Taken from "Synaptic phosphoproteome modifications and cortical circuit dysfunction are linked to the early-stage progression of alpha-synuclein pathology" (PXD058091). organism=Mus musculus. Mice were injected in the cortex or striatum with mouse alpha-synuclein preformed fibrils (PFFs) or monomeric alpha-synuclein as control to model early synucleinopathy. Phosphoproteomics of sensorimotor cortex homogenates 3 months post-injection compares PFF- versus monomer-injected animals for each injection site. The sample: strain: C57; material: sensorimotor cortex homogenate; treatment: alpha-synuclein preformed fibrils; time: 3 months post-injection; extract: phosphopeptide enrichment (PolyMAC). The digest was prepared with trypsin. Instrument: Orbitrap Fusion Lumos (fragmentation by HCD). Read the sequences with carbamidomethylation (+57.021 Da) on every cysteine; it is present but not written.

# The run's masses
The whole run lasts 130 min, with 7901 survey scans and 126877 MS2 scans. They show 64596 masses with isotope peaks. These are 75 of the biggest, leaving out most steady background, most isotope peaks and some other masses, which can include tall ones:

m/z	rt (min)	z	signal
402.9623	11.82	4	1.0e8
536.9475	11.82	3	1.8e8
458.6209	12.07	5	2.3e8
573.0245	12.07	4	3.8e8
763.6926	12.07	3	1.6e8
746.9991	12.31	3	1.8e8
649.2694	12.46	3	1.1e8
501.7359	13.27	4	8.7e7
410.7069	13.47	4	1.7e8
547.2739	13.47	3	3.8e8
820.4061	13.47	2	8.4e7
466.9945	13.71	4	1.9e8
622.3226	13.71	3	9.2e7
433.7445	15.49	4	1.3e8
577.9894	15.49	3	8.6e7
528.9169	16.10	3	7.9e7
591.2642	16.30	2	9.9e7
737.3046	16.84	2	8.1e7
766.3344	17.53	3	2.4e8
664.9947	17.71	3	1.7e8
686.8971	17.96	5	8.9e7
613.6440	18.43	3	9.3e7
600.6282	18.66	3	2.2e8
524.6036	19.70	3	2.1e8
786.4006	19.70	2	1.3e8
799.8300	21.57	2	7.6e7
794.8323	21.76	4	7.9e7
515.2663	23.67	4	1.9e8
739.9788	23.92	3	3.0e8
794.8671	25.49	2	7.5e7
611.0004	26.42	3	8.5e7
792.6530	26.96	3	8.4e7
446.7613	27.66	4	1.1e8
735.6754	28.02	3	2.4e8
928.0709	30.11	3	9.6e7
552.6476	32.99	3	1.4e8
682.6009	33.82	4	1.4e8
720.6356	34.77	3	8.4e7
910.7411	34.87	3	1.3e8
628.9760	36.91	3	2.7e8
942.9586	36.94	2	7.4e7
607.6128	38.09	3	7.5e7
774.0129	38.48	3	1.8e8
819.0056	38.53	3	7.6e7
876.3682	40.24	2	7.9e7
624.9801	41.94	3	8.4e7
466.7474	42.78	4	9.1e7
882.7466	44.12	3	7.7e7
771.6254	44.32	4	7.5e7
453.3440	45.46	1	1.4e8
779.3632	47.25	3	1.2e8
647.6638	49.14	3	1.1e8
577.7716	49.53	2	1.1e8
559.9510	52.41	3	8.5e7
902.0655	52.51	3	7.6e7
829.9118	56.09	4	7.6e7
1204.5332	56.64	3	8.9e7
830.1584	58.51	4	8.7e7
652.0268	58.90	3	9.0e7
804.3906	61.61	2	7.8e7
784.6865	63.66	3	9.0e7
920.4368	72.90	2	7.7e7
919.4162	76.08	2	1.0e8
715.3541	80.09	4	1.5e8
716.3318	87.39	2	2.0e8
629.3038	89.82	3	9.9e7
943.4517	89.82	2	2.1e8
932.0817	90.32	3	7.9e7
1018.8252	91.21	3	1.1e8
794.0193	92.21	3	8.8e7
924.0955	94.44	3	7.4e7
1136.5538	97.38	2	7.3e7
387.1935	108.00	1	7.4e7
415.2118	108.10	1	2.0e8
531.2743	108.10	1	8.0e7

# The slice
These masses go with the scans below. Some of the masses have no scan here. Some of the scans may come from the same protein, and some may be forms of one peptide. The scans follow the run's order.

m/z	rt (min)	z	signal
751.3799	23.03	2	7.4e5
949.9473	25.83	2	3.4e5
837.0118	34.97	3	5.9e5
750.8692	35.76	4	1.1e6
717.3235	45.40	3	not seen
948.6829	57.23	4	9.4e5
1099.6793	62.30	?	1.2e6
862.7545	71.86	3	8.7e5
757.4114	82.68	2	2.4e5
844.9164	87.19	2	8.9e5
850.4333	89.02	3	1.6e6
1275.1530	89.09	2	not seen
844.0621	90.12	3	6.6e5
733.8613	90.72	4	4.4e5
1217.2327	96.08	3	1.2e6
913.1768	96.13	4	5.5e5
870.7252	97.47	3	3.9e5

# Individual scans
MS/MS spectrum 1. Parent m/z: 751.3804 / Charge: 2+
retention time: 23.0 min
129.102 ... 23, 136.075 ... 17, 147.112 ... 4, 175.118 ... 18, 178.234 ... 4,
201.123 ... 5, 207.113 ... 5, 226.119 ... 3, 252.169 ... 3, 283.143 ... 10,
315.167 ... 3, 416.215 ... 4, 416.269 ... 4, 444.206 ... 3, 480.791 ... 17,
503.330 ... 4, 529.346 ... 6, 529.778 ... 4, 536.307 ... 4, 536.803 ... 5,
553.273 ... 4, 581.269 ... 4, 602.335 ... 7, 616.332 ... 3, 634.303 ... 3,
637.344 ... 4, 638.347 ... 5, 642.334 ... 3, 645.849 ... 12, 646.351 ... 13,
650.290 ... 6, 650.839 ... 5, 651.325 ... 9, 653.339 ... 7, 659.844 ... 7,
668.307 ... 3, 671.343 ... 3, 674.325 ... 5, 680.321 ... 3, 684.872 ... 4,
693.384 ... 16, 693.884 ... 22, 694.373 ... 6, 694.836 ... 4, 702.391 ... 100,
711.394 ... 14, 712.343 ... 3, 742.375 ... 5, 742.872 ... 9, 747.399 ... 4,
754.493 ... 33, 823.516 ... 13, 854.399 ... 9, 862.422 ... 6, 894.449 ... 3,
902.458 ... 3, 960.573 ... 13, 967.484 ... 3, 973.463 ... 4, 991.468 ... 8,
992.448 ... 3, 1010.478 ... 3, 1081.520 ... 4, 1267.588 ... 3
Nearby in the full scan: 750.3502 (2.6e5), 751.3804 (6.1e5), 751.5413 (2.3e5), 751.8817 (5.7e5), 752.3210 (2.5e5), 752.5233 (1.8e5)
Peptide candidates:
#1 ISNEHS[Phospho]PKLQIR, 99%
Protein: Disks large-associated protein 1 (Dlgap1, Q9D415)
Annotation: 702.391 [precursor-H3PO4++]; 754.493 [y6]; 175.118 [y1]; 480.791 [y8-H3PO4++]; 823.516 [y7-H3PO4]; 646.351 [y11-H3PO4++ isotope]; 960.573 [y8-H3PO4]; 645.849 [y11-H3PO4++]; 651.325 [y10++]; 742.872 [precursor-NH3++]; 602.335 [y10-H3PO4++]; 529.346 [y4]; 650.290 [b6-H3PO4]; 201.123 [b2]; 742.375 [precursor-H2O++]; 694.836 [y11++]; 581.269 [b5]; 416.269 [y3]; 553.273 [a5]; 416.215 [a4]; 529.778 [y8++]; 444.206 [b4]; 315.167 [b3]

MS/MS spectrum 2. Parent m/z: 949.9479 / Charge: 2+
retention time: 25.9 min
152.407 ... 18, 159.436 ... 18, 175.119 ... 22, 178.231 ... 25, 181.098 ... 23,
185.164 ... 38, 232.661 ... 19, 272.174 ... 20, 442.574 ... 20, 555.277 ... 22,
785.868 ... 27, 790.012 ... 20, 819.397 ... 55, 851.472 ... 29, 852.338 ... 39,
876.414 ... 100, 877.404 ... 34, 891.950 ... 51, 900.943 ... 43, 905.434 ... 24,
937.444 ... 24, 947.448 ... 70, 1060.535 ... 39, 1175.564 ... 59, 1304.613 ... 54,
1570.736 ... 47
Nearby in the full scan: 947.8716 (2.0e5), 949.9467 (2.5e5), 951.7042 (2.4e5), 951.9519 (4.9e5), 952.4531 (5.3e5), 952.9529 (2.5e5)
Peptide candidates:
#1 LVS[Phospho]SKEDLAGPSAGSSSAR, 45%
#2 LVSS[Phospho]KEDLAGPSAGSSSAR, 45%
The doubt is over which residue is modified.
Protein: Ras-specific guanine nucleotide-releasing factor RalGPS1 (Ralgps1, A2AR50)
Annotation, taking the likeliest candidate: 876.414 [y10]; 947.448 [y11]; 1175.564 [y13]; 819.397 [y9]; 1304.613 [y14]; 900.943 [precursor-H3PO4++]; 1060.535 [y12]; 185.164 [a2]; 175.119 [y1]

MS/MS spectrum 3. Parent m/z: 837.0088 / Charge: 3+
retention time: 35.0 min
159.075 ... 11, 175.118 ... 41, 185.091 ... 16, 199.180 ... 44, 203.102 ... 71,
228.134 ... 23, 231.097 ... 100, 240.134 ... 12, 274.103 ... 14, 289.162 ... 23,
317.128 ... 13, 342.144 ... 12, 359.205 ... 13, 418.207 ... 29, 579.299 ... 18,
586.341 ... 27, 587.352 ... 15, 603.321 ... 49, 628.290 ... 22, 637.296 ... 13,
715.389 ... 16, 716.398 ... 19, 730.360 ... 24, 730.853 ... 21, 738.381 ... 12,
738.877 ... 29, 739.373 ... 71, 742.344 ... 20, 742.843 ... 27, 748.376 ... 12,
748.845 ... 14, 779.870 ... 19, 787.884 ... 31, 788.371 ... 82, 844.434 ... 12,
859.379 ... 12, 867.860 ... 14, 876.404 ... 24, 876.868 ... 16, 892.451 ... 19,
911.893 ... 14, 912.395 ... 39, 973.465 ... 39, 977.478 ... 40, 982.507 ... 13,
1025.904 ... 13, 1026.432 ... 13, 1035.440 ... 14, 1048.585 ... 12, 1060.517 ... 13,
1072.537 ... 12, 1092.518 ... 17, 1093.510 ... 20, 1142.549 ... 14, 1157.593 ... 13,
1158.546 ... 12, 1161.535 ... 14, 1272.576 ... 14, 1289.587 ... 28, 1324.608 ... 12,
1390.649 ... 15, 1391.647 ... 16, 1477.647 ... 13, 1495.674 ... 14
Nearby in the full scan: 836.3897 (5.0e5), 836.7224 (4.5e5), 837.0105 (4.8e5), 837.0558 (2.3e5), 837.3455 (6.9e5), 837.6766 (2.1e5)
Peptide candidates:
#1 TELNMACNSTQS[Phospho]DTCLGKENR, 95%
Protein: Voltage-gated potassium channel KCNC2 (Kcnc2, Q14B80)
Annotation: 231.097 [b2]; 203.102 [a2]; 603.321 [y5]; 175.118 [y1]; 977.478 [y8]; 418.207 [y3]; 1289.587 [y11-H3PO4]; 289.162 [y2]; 716.398 [y6]; 1092.518 [y9]; 1391.647 [y12-H3PO4 isotope]; 1390.649 [y12-H3PO4]; 1161.535 [y10-H3PO4]; 911.893 [y16-H3PO4++]; 1477.647 [y13-H3PO4]; 317.128 [internal-NMA]

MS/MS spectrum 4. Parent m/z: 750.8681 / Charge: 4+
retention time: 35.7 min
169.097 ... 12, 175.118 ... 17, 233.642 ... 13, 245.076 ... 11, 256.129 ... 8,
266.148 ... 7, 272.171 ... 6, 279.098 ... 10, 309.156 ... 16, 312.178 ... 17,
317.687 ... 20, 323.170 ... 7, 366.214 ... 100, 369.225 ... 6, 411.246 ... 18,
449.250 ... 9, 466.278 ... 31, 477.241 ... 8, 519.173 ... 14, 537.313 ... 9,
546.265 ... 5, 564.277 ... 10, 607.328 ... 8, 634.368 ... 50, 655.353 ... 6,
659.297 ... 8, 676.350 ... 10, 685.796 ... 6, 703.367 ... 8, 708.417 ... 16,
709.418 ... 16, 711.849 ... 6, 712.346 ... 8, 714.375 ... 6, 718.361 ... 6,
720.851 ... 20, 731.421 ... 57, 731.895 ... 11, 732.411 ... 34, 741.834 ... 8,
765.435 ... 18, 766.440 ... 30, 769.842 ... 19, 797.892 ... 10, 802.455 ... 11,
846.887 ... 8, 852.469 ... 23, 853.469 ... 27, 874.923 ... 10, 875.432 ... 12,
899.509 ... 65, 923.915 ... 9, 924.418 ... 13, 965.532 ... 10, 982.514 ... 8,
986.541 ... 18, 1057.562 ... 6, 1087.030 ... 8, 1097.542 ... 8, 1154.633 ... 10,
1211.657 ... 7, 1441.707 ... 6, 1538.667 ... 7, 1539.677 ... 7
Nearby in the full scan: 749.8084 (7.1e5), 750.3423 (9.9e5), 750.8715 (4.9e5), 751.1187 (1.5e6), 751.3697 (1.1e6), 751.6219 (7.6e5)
Peptide candidates:
#1 GGHNKIS[Phospho]PSGPGGSGPAPGPGPASPAPPAPPPR, 80%
#2 GGHNKISPS[Phospho]GPGGSGPAPGPGPASPAPPAPPPR, 10%
#3 GGHNKISPSGPGGS[Phospho]GPAPGPGPASPAPPAPPPR, 5%
The doubt is over which residue is modified.
Protein: SH3 and multiple ankyrin repeat domains protein 3 (Shank3, Q4ACU6)
Annotation, taking the likeliest candidate: 366.214 [y7++]; 899.509 [y9]; 731.421 [y7]; 634.368 [y6]; 466.278 [y4]; 720.851 [b17-H3PO4++]; 317.687 [y6++]; 769.842 [b17++]; 986.541 [y10]; 175.118 [y1]; 309.156 [internal-PGPG]; 924.418 [b21++ isotope]; 233.642 [y4++]; 875.432 [b21-H3PO4++ isotope]; 169.097 [internal-PA]; 802.455 [y8]; 731.895 [y16++]; 1154.633 [y12]; 676.350 [b7-H3PO4]; 874.923 [b21-H3PO4++]; 797.892 [b19-H3PO4++]; 923.915 [b21++]; 537.313 [y5]; 449.250 [y4-NH3]; 846.887 [b19++]; 607.328 [b6]; 256.129 [internal-PAS]; 266.148 [internal-PAP]; 1539.677 [b17 isotope]; 323.170 [internal-GPAP]; 1538.667 [b17]; 1211.657 [y13]; 369.225 [y3]; 272.171 [y2]; 685.796 [b15++]

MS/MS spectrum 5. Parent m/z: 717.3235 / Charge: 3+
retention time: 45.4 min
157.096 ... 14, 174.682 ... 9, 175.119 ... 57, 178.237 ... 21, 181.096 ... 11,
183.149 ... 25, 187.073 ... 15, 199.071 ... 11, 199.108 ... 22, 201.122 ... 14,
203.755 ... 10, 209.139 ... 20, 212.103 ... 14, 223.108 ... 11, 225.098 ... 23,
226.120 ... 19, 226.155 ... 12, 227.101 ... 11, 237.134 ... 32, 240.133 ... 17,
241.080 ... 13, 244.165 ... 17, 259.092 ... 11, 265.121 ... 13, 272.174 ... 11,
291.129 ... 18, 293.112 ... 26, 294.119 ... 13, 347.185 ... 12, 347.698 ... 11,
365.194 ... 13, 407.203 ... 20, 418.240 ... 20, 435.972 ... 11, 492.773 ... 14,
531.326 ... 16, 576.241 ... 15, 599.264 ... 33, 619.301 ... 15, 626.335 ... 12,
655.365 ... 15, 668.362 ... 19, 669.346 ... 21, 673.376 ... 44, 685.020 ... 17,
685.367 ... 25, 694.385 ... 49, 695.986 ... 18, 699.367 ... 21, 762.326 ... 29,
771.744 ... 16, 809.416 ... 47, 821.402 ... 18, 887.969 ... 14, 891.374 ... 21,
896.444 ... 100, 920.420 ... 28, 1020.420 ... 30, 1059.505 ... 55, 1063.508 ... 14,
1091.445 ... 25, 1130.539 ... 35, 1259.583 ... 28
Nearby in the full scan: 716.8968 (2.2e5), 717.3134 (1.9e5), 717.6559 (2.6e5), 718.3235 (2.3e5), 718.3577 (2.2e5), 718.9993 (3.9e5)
Peptide candidates:
#1 HVQSM[Oxidation]YEEAYSDYLKDR, 99%
Protein: Tetraspanin-2 (Tspan2, Q922J6)
Annotation: 896.444 [y7]; 175.119 [y1]; 1059.505 [y8]; 694.385 [y5]; 809.416 [y6]; 1130.539 [y9]; 599.264 [b5]; 237.134 [b2]; 1020.420 [b8]; 762.326 [b6]; 1259.583 [y10]; 293.112 [internal-YE]; 1091.445 [b9]; 891.374 [b7]; 209.139 [a2]; 418.240 [y3]; 695.986 [precursor-CH4SO+++]; 291.129 [b5-H2O++]; 531.326 [y4]; 241.080 [internal-EE-H2O]; 265.121 [internal-YE-CO]; 365.194 [b3]; 347.185 [b3-H2O]; 259.092 [internal-EE]; 347.698 [y5++]

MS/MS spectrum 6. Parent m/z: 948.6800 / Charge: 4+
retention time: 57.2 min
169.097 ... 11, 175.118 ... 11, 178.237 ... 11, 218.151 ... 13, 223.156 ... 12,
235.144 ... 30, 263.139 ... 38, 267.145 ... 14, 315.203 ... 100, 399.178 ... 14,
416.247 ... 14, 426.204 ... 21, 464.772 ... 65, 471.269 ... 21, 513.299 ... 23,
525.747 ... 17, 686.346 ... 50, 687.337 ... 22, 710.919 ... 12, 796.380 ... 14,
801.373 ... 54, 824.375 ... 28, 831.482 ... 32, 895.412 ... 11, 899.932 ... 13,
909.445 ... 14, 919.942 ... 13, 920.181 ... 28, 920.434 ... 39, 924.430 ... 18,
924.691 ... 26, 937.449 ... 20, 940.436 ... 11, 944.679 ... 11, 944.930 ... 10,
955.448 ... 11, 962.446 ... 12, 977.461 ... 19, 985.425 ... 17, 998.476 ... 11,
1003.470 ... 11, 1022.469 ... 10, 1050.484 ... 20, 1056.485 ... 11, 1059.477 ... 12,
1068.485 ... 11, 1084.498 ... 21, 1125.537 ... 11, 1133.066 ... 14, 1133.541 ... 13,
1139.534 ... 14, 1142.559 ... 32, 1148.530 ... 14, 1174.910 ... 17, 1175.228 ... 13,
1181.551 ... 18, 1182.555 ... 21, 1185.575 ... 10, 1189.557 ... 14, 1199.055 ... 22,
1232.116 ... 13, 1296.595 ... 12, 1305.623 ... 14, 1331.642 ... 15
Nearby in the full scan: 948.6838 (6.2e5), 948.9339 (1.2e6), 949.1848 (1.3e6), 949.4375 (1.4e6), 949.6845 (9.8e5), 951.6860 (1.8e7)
Peptide candidates:
#1 VYYFNHITNASQWERPSGGS[Phospho]TVGGSSKN[Deamidated]GQGEPAK, 90%
Protein: Peptidyl-prolyl cis-trans isomerase NIMA-interacting 1 (Pin1, Q9QUR7)
Annotation: 315.203 [y3]; 801.373 [y8]; 686.346 [y7]; 920.434 [b7-NH3]; 263.139 [b2]; 1142.559 [y12-H2O]; 235.144 [a2]; 824.375 [b6]; 1084.498 [y22++]; 426.204 [b3]; 937.449 [b7]; 796.380 [a6]; 399.178 [internal-FNH]; 1189.557 [b21-H3PO4++]; 218.151 [y2]; 998.476 [y10-H2O]; 955.448 [b15++]

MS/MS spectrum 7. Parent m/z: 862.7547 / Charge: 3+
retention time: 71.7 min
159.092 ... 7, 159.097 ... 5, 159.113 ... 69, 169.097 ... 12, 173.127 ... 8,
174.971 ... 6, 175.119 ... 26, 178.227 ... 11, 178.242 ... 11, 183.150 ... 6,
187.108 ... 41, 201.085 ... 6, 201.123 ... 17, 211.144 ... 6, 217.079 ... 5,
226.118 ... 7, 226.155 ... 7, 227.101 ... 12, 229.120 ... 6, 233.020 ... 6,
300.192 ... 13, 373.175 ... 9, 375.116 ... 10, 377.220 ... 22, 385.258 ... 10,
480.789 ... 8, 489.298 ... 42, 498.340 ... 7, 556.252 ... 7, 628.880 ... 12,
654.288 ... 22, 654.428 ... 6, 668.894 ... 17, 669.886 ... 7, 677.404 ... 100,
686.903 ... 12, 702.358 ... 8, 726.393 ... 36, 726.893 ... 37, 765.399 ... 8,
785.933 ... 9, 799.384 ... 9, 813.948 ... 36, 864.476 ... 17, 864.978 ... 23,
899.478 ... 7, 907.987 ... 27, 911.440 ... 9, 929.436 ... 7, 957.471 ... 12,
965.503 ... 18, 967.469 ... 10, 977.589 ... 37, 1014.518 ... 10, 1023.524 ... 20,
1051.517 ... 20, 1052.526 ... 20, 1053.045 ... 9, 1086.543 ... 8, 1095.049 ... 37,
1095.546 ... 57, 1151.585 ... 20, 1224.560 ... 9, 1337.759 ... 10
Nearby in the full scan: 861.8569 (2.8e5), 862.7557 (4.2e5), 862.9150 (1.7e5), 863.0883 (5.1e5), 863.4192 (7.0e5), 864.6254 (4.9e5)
Peptide candidates:
#1 SVLSGDDSTGSEPPLS[Phospho]PPERLPIR, 99%
Protein: Voltage-gated potassium channel KCNC2 (Kcnc2, Q14B80)
Annotation: 677.404 [y12-H3PO4++]; 159.113 [a2]; 1095.546 [y21-H3PO4++ isotope]; 489.298 [y8++]; 187.108 [b2]; 726.893 [y12++ isotope]; 1095.049 [y21-H3PO4++]; 977.589 [y8]; 813.948 [y15-H3PO4++]; 726.393 [y12++]; 907.987 [y17-H3PO4++]; 175.119 [y1]; 864.978 [y16-H3PO4++ isotope]; 1151.585 [y22-H3PO4++]; 965.503 [y18-H3PO4++]; 201.123 [internal-LS]; 864.476 [y16-H3PO4++]; 300.192 [b3]; 628.880 [y11-H3PO4++]; 169.097 [b2-H2O]; 227.101 [internal-EP]; 385.258 [y3]; 375.116 [internal-SGDD]; 173.127 [internal-LS-CO]; 480.789 [y8-NH3++]; 498.340 [y4]; 211.144 [internal-PL]; 183.150 [internal-PL-CO]

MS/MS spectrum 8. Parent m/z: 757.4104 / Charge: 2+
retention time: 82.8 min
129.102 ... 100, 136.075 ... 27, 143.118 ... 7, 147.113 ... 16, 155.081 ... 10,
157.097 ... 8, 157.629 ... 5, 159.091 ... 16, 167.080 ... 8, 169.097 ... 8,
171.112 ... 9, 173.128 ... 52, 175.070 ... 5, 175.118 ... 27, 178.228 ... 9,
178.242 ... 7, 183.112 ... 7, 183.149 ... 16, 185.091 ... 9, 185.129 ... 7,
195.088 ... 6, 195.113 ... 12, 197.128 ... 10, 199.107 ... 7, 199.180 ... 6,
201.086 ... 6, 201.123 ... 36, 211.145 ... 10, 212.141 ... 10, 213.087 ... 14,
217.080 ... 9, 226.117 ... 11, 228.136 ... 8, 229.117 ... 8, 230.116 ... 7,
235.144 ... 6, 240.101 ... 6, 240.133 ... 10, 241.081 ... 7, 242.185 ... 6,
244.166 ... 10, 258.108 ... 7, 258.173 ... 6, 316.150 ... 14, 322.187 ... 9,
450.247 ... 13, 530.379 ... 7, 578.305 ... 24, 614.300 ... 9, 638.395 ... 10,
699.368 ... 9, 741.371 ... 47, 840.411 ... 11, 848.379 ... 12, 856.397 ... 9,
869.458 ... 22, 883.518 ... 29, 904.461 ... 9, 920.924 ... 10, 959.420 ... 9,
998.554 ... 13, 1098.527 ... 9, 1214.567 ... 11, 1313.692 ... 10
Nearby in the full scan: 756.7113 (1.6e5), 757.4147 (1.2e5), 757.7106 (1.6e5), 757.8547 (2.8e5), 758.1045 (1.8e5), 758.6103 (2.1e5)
Peptide candidates:
#1 SLDSLDPAGLLTSPK, 99%
Protein: Disks large-associated protein 1 (Dlgap1, Q9D415)
Annotation: 129.102 [y1-H2O]; 173.128 [a2]; 201.123 [b2]; 883.518 [y9]; 147.113 [y1]; 316.150 [b3]; 998.554 [y10]; 226.117 [internal-PAG]; 1313.692 [y13]; 244.166 [y2]; 856.397 [b9]; 183.112 [b2-H2O]

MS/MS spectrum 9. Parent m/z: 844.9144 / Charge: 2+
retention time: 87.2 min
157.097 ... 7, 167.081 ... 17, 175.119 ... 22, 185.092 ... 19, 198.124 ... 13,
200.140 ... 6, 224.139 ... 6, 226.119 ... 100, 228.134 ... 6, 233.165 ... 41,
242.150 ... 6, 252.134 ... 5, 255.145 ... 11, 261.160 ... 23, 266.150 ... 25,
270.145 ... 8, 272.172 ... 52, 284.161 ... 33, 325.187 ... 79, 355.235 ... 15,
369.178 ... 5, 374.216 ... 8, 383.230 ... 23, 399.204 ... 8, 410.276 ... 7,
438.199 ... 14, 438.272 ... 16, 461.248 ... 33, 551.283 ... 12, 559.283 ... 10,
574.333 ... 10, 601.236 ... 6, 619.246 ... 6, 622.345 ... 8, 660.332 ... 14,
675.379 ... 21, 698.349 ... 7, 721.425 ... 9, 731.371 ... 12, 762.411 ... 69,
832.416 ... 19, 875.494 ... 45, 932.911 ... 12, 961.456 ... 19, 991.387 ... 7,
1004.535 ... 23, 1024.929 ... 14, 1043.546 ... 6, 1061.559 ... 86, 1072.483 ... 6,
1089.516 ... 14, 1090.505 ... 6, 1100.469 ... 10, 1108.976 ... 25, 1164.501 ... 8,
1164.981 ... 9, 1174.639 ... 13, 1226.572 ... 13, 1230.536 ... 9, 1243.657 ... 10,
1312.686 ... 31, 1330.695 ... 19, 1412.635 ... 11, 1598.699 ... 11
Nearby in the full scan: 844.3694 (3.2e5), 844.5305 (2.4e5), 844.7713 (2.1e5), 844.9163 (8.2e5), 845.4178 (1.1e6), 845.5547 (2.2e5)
Peptide candidates:
#1 LFSS[Phospho]LGELSTISAQR, 80%
#2 LFS[Phospho]SLGELSTISAQR, 15%
The doubt is over which residue is modified.
Protein: SH3 and multiple ankyrin repeat domains protein 3 (Shank3, Q4ACU6)
Annotation, taking the likeliest candidate: 1061.559 [y10]; 762.411 [y7]; 875.494 [y8]; 233.165 [a2]; 461.248 [y4]; 1004.535 [y9]; 261.160 [b2]; 175.119 [y1]; 675.379 [y6]; 1330.695 [y13-H3PO4]; 1174.639 [y11]; 574.333 [y5]; 1243.657 [y12-H3PO4]; 374.216 [y3]; 1043.546 [y10-H2O]

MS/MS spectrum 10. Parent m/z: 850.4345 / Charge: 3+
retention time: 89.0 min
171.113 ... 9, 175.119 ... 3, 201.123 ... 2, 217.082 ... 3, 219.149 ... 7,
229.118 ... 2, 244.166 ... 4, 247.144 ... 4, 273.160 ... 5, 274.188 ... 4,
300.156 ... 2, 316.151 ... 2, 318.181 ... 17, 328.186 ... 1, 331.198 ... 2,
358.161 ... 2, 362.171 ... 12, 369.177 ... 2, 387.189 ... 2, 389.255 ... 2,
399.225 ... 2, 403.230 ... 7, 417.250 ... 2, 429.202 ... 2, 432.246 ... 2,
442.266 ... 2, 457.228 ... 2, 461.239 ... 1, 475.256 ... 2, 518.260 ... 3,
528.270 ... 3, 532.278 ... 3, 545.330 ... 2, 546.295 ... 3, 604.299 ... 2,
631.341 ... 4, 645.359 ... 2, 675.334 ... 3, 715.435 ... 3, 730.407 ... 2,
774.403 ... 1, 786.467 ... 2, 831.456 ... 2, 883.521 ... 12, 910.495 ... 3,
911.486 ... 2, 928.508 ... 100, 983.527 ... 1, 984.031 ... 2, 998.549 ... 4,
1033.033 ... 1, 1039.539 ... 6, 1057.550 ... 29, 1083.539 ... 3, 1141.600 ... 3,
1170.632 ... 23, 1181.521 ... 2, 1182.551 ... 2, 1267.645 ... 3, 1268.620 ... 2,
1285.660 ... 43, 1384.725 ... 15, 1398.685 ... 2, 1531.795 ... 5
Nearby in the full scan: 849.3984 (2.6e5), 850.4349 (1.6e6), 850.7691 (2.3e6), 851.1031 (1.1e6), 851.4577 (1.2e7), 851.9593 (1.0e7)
Peptide candidates:
#1 AVSEVSINRSLDS[Phospho]LDPAGLLTSPK, 45%
#2 AVSEVS[Phospho]INRSLDSLDPAGLLTSPK, 25%
#3 AVSEVSINRS[Phospho]LDSLDPAGLLTSPK, 20%
The doubt is over which residue is modified.
Protein: Disks large-associated protein 1 (Dlgap1, Q9D415)
Annotation, taking the likeliest candidate: 883.521 [y9]; 171.113 [b2]; 244.166 [y2]; 998.549 [y10]; 715.435 [y7]; 442.266 [y9++]; 331.198 [y3]; 387.189 [b4]; 984.031 [y19-H3PO4++ isotope]; 432.246 [y4]; 369.177 [b4-H2O]; 786.467 [y8]; 545.330 [y5]; 983.527 [y19-H3PO4++]

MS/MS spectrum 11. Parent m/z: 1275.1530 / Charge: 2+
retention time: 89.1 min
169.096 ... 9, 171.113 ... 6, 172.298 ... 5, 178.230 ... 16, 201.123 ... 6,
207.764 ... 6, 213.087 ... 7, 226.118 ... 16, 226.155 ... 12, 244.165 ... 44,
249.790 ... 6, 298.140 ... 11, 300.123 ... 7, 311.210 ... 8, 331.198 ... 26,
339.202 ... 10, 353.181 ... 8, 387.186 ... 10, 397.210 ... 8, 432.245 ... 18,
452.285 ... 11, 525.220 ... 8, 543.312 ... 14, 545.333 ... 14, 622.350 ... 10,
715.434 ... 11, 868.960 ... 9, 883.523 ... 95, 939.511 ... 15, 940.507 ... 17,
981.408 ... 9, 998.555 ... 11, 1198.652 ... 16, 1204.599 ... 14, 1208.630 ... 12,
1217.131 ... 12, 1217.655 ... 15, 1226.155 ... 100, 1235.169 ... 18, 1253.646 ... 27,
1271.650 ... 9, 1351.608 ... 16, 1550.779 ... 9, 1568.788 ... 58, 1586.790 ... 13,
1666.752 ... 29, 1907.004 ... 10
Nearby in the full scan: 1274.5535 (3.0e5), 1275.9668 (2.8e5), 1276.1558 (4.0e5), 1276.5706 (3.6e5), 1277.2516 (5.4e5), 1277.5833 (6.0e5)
Peptide candidates:
#1 AVSEVSINRS[Phospho]LDSLDPAGLLTSPK, 45%
#2 AVSEVS[Phospho]INRSLDSLDPAGLLTSPK, 40%
The doubt is over which residue is modified.
Protein: Disks large-associated protein 1 (Dlgap1, Q9D415)
Annotation, taking the likeliest candidate: 1226.155 [precursor-H3PO4++]; 883.523 [y9]; 1568.788 [b15-H3PO4]; 244.165 [y2]; 1666.752 [b15]; 1253.646 [b12-H3PO4]; 331.198 [y3]; 432.245 [y4]; 226.118 [internal-PAG]; 1198.652 [y12]; 1351.608 [b12]; 545.333 [y5]; 226.155 [y2-H2O]; 715.434 [y7]; 452.285 [internal-PAGLL]; 998.555 [y10]; 1907.004 [b19-H3PO4]; 339.202 [internal-PAGL]; 387.186 [b4]; 169.096 [internal-PA]; 397.210 [internal-LDPA]; 213.087 [internal-DP]; 201.123 [internal-SI]; 171.113 [b2]

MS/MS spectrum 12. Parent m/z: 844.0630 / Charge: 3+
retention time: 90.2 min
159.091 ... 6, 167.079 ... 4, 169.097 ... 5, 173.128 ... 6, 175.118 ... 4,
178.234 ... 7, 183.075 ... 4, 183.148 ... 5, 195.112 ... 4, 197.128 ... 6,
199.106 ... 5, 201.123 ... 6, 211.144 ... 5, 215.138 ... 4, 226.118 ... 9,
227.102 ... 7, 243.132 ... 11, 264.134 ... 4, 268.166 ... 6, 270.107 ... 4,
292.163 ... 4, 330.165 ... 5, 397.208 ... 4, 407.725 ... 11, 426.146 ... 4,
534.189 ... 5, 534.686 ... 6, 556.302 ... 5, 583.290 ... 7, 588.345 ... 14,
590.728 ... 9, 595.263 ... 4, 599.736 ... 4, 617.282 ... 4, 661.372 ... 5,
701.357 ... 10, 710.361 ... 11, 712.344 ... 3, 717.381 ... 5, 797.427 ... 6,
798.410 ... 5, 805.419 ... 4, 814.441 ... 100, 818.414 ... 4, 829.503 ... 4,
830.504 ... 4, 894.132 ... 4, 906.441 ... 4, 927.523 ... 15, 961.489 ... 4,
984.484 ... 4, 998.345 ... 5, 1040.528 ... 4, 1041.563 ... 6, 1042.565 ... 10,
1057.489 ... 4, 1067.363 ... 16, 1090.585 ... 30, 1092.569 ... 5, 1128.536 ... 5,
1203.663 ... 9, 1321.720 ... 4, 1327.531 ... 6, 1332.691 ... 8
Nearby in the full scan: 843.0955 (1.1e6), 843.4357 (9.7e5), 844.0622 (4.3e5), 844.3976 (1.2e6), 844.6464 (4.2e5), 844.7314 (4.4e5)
Peptide candidates:
#1 QNSATES[Phospho]AESIEIYIPEAQTRL, 35%
#2 QNS[Phospho]ATESAESIEIYIPEAQTRL, 30%
#3 QNSAT[Phospho]ESAESIEIYIPEAQTRL, 20%
The doubt is over which residue is modified.
Protein: Disks large-associated protein 1 (Dlgap1, Q9D415)
Annotation, taking the likeliest candidate: 814.441 [y7]; 1090.585 [y9]; 1067.363 [b10-H2O]; 927.523 [y8]; 588.345 [y5]; 407.725 [y7++]; 243.132 [internal-IE]; 1203.663 [y10]; 227.102 [internal-PE]; 201.123 [internal-SI]; 173.128 [internal-SI-CO]; 998.345 [b9]; 183.148 [internal-IP-CO]; 211.144 [internal-IP]; 717.381 [y6]; 199.106 [internal-PE-CO]; 330.165 [internal-ESI]; 215.138 [internal-IE-CO]

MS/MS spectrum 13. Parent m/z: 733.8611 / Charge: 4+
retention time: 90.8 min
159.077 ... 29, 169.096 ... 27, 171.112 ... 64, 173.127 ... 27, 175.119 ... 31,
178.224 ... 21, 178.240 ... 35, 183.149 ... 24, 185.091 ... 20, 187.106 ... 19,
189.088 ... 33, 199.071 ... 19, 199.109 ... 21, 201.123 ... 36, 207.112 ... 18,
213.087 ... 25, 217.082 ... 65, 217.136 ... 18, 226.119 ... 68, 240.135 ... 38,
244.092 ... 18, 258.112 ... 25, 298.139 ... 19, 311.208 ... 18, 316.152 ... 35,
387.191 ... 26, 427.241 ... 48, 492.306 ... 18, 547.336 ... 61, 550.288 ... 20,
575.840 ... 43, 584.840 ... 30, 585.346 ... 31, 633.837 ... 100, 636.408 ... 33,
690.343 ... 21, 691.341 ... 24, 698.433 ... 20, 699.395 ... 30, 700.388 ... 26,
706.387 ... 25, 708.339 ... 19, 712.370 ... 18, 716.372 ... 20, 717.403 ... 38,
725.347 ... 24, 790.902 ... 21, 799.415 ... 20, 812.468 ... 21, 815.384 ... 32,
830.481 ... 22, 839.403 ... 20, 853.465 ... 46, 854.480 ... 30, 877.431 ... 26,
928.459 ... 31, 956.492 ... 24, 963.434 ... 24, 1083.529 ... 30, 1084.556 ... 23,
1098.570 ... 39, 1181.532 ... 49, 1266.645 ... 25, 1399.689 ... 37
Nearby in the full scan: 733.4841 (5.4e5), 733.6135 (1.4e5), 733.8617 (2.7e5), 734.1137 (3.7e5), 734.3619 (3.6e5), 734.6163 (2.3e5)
Peptide candidates:
#1 AVSEVS[Phospho]INRSLDSLDPAGLLTS[Phospho]PKFR, 30%
#2 AVSEVSINRS[Phospho]LDSLDPAGLLTS[Phospho]PKFR, 20%
#3 AVSEVSINRSLDS[Phospho]LDPAGLLTS[Phospho]PKFR, 20%
#4 AVS[Phospho]EVSINRSLDSLDPAGLLTS[Phospho]PKFR, 10%
The doubt is over which residue is modified.
Protein: Disks large-associated protein 1 (Dlgap1, Q9D415), if the peptide is right
Annotation, taking the likeliest candidate: 633.837 [y11++]; 226.119 [internal-PAG]; 171.112 [b2]; 547.336 [y4]; 1098.570 [y9]; 717.403 [y6-H3PO4]; 240.135 [b3-H2O]; 316.152 [internal-VSE]; 815.384 [y6]; 175.119 [y1]; 585.346 [y11-H3PO4++ isotope]; 928.459 [y7]; 584.840 [y11-H3PO4++]; 387.191 [b4]; 1266.645 [y11]; 691.341 [y12++]; 830.481 [y7-H3PO4]; 298.139 [internal-VSE-H2O]

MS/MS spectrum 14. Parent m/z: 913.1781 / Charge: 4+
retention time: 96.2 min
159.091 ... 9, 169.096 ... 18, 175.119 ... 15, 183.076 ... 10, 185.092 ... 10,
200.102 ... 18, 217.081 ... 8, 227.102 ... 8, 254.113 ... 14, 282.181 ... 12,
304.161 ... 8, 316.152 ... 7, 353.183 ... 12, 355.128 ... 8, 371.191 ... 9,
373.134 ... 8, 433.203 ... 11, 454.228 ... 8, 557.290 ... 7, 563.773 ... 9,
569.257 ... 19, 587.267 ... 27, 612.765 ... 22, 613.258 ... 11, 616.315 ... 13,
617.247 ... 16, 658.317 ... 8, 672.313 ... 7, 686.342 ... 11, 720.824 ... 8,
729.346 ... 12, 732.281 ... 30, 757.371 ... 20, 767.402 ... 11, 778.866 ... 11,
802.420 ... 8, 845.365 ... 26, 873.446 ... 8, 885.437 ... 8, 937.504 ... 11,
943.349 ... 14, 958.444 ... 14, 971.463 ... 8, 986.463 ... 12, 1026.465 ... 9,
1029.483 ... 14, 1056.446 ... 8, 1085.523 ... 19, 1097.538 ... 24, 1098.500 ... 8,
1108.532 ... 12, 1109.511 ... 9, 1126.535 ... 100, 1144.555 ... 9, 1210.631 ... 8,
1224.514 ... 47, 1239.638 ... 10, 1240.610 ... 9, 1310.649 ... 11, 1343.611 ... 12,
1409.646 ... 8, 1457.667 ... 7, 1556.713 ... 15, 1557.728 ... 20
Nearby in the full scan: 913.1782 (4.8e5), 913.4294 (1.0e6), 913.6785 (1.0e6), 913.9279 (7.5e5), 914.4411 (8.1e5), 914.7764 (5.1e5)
Peptide candidates:
#1 AQEDDLKWVEENVPSSVTDVALPALLDS[Phospho]DEER, 99%
Protein: Transmembrane protein 87A (Tmem87a, Q8BXN9)
Annotation: 1126.535 [y10-H3PO4]; 1224.514 [y10]; 732.281 [y6-H3PO4]; 587.267 [internal-PSSVTD]; 845.365 [y7-H3PO4]; 612.765 [y10++]; 1557.728 [b13 isotope]; 1085.523 [b9]; 200.102 [b2]; 169.096 [internal-PA]; 617.247 [y5-H3PO4]; 175.119 [y1]; 1556.713 [b13]; 1029.483 [y9-H3PO4]; 958.444 [y8-H3PO4]; 943.349 [y7]; 282.181 [internal-ALP]; 986.463 [b8]; 1343.611 [b11]; 433.203 [y3]; 778.866 [b13++]; 1310.649 [y12-H3PO4]; 185.092 [internal-PS]; 183.076 [b2-NH3]; 1239.638 [y11-H3PO4]; 159.091 [Imm-W]; 563.773 [y10-H3PO4++]; 371.191 [internal-VPSS]; 373.134 [internal-QED]; 217.081 [internal-TD]; 720.824 [b12-NH3++]; 304.161 [y2]; 355.128 [internal-QED-H2O]; 1457.667 [b12]; 316.152 [internal-VTD]; 672.313 [b11++]
Likely co-fragmented peptide: ADQELLMYSHDNIICGITSVAFSR, 3+, precursor 914.11. Ions: 767.402 [y7]; 937.504 [y9]; 1097.538 [y10]; 1210.631 [y11]

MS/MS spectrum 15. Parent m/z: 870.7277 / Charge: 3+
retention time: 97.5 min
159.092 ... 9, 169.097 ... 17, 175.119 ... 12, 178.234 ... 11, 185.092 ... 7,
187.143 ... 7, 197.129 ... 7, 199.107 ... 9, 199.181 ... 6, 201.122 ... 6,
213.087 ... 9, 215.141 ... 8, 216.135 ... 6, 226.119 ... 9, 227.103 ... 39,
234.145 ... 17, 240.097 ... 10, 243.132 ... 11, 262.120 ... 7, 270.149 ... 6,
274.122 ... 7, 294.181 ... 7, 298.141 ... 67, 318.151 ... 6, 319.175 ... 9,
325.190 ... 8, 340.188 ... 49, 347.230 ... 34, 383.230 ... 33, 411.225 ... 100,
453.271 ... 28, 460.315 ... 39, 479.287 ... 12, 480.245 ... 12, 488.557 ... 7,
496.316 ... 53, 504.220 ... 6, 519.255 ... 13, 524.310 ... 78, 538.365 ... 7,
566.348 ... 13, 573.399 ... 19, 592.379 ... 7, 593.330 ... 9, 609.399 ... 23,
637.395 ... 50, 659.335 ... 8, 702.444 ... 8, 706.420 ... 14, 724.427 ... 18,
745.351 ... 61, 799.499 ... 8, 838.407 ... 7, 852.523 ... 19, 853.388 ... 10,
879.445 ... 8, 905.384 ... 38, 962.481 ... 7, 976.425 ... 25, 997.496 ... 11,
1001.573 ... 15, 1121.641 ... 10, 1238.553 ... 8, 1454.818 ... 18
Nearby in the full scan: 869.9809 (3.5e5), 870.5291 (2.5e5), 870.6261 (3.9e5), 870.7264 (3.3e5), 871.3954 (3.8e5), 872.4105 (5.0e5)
Peptide candidates:
#1 EQS[Phospho]PLLHLDLFNFACPEAEGSR, 90%
Protein: Coiled-coil domain-containing protein 177 (Ccdc177, Q3UHB8)
Annotation: 745.351 [y7]; 905.384 [y8]; 976.425 [y9]; 519.255 [y5]; 175.119 [y1]; 997.496 [b17-H3PO4++]; 240.097 [b2-H2O]; 319.175 [y3]

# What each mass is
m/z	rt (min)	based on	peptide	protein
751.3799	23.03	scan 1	ISNEHS[Phospho]PKLQIR	Dlgap1
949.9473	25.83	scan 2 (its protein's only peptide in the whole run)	LVS[Phospho]SKEDLAGPSAGSSSAR (site uncertain)	Ralgps1 (rests on one peptide)
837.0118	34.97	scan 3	TELNMACNSTQS[Phospho]DTCLGKENR	Kcnc2
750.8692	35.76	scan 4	GGHNKIS[Phospho]PSGPGGSGPAPGPGPASPAPPAPPPR (site uncertain)	Shank3
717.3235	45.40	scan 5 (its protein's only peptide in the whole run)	HVQSM[Oxidation]YEEAYSDYLKDR	Tspan2 (rests on one peptide)
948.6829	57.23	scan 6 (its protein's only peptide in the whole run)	VYYFNHITNASQWERPSGGS[Phospho]TVGGSSKN[Deamidated]GQGEPAK	Pin1 (rests on one peptide)
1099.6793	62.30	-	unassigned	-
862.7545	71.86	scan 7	SVLSGDDSTGSEPPLS[Phospho]PPERLPIR	Kcnc2
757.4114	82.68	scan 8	SLDSLDPAGLLTSPK	Dlgap1
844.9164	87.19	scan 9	LFSS[Phospho]LGELSTISAQR (site uncertain)	Shank3
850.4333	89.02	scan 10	AVSEVSINRSLDS[Phospho]LDPAGLLTSPK (site uncertain)	Dlgap1
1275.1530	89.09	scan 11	AVSEVSINRS[Phospho]LDSLDPAGLLTSPK (site uncertain)	Dlgap1
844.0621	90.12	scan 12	QNSATES[Phospho]AESIEIYIPEAQTRL (site uncertain)	Dlgap1
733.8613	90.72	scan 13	AVSEVS[Phospho]INRSLDSLDPAGLLTS[Phospho]PKFR (only a guess)	Dlgap1, if the peptide is right
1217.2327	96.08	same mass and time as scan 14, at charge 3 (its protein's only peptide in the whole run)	AQEDDLKWVEENVPSSVTDVALPALLDS[Phospho]DEER	Tmem87a (rests on one peptide)
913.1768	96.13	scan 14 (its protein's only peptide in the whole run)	AQEDDLKWVEENVPSSVTDVALPALLDS[Phospho]DEER	Tmem87a (rests on one peptide)
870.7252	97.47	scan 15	EQS[Phospho]PLLHLDLFNFACPEAEGSR	Ccdc177

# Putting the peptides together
- Scans 1, 8, 10, 11 and 12: 4 peptides of Disks large-associated protein 1 (Dlgap1, Q9D415). These scans cover residues 398-409, 416-439 and 971-992 of its 992 residues. Scan 13 may belong here too.
- Scans 3 and 7: 2 peptides of Voltage-gated potassium channel KCNC2 (Kcnc2, Q14B80). These scans cover residues 515-535 and 542-565 of its 642 residues.
- Scans 4 and 9: 2 peptides of SH3 and multiple ankyrin repeat domains protein 3 (Shank3, Q4ACU6). These scans cover residues 428-460 and 1536-1550 of its 1730 residues.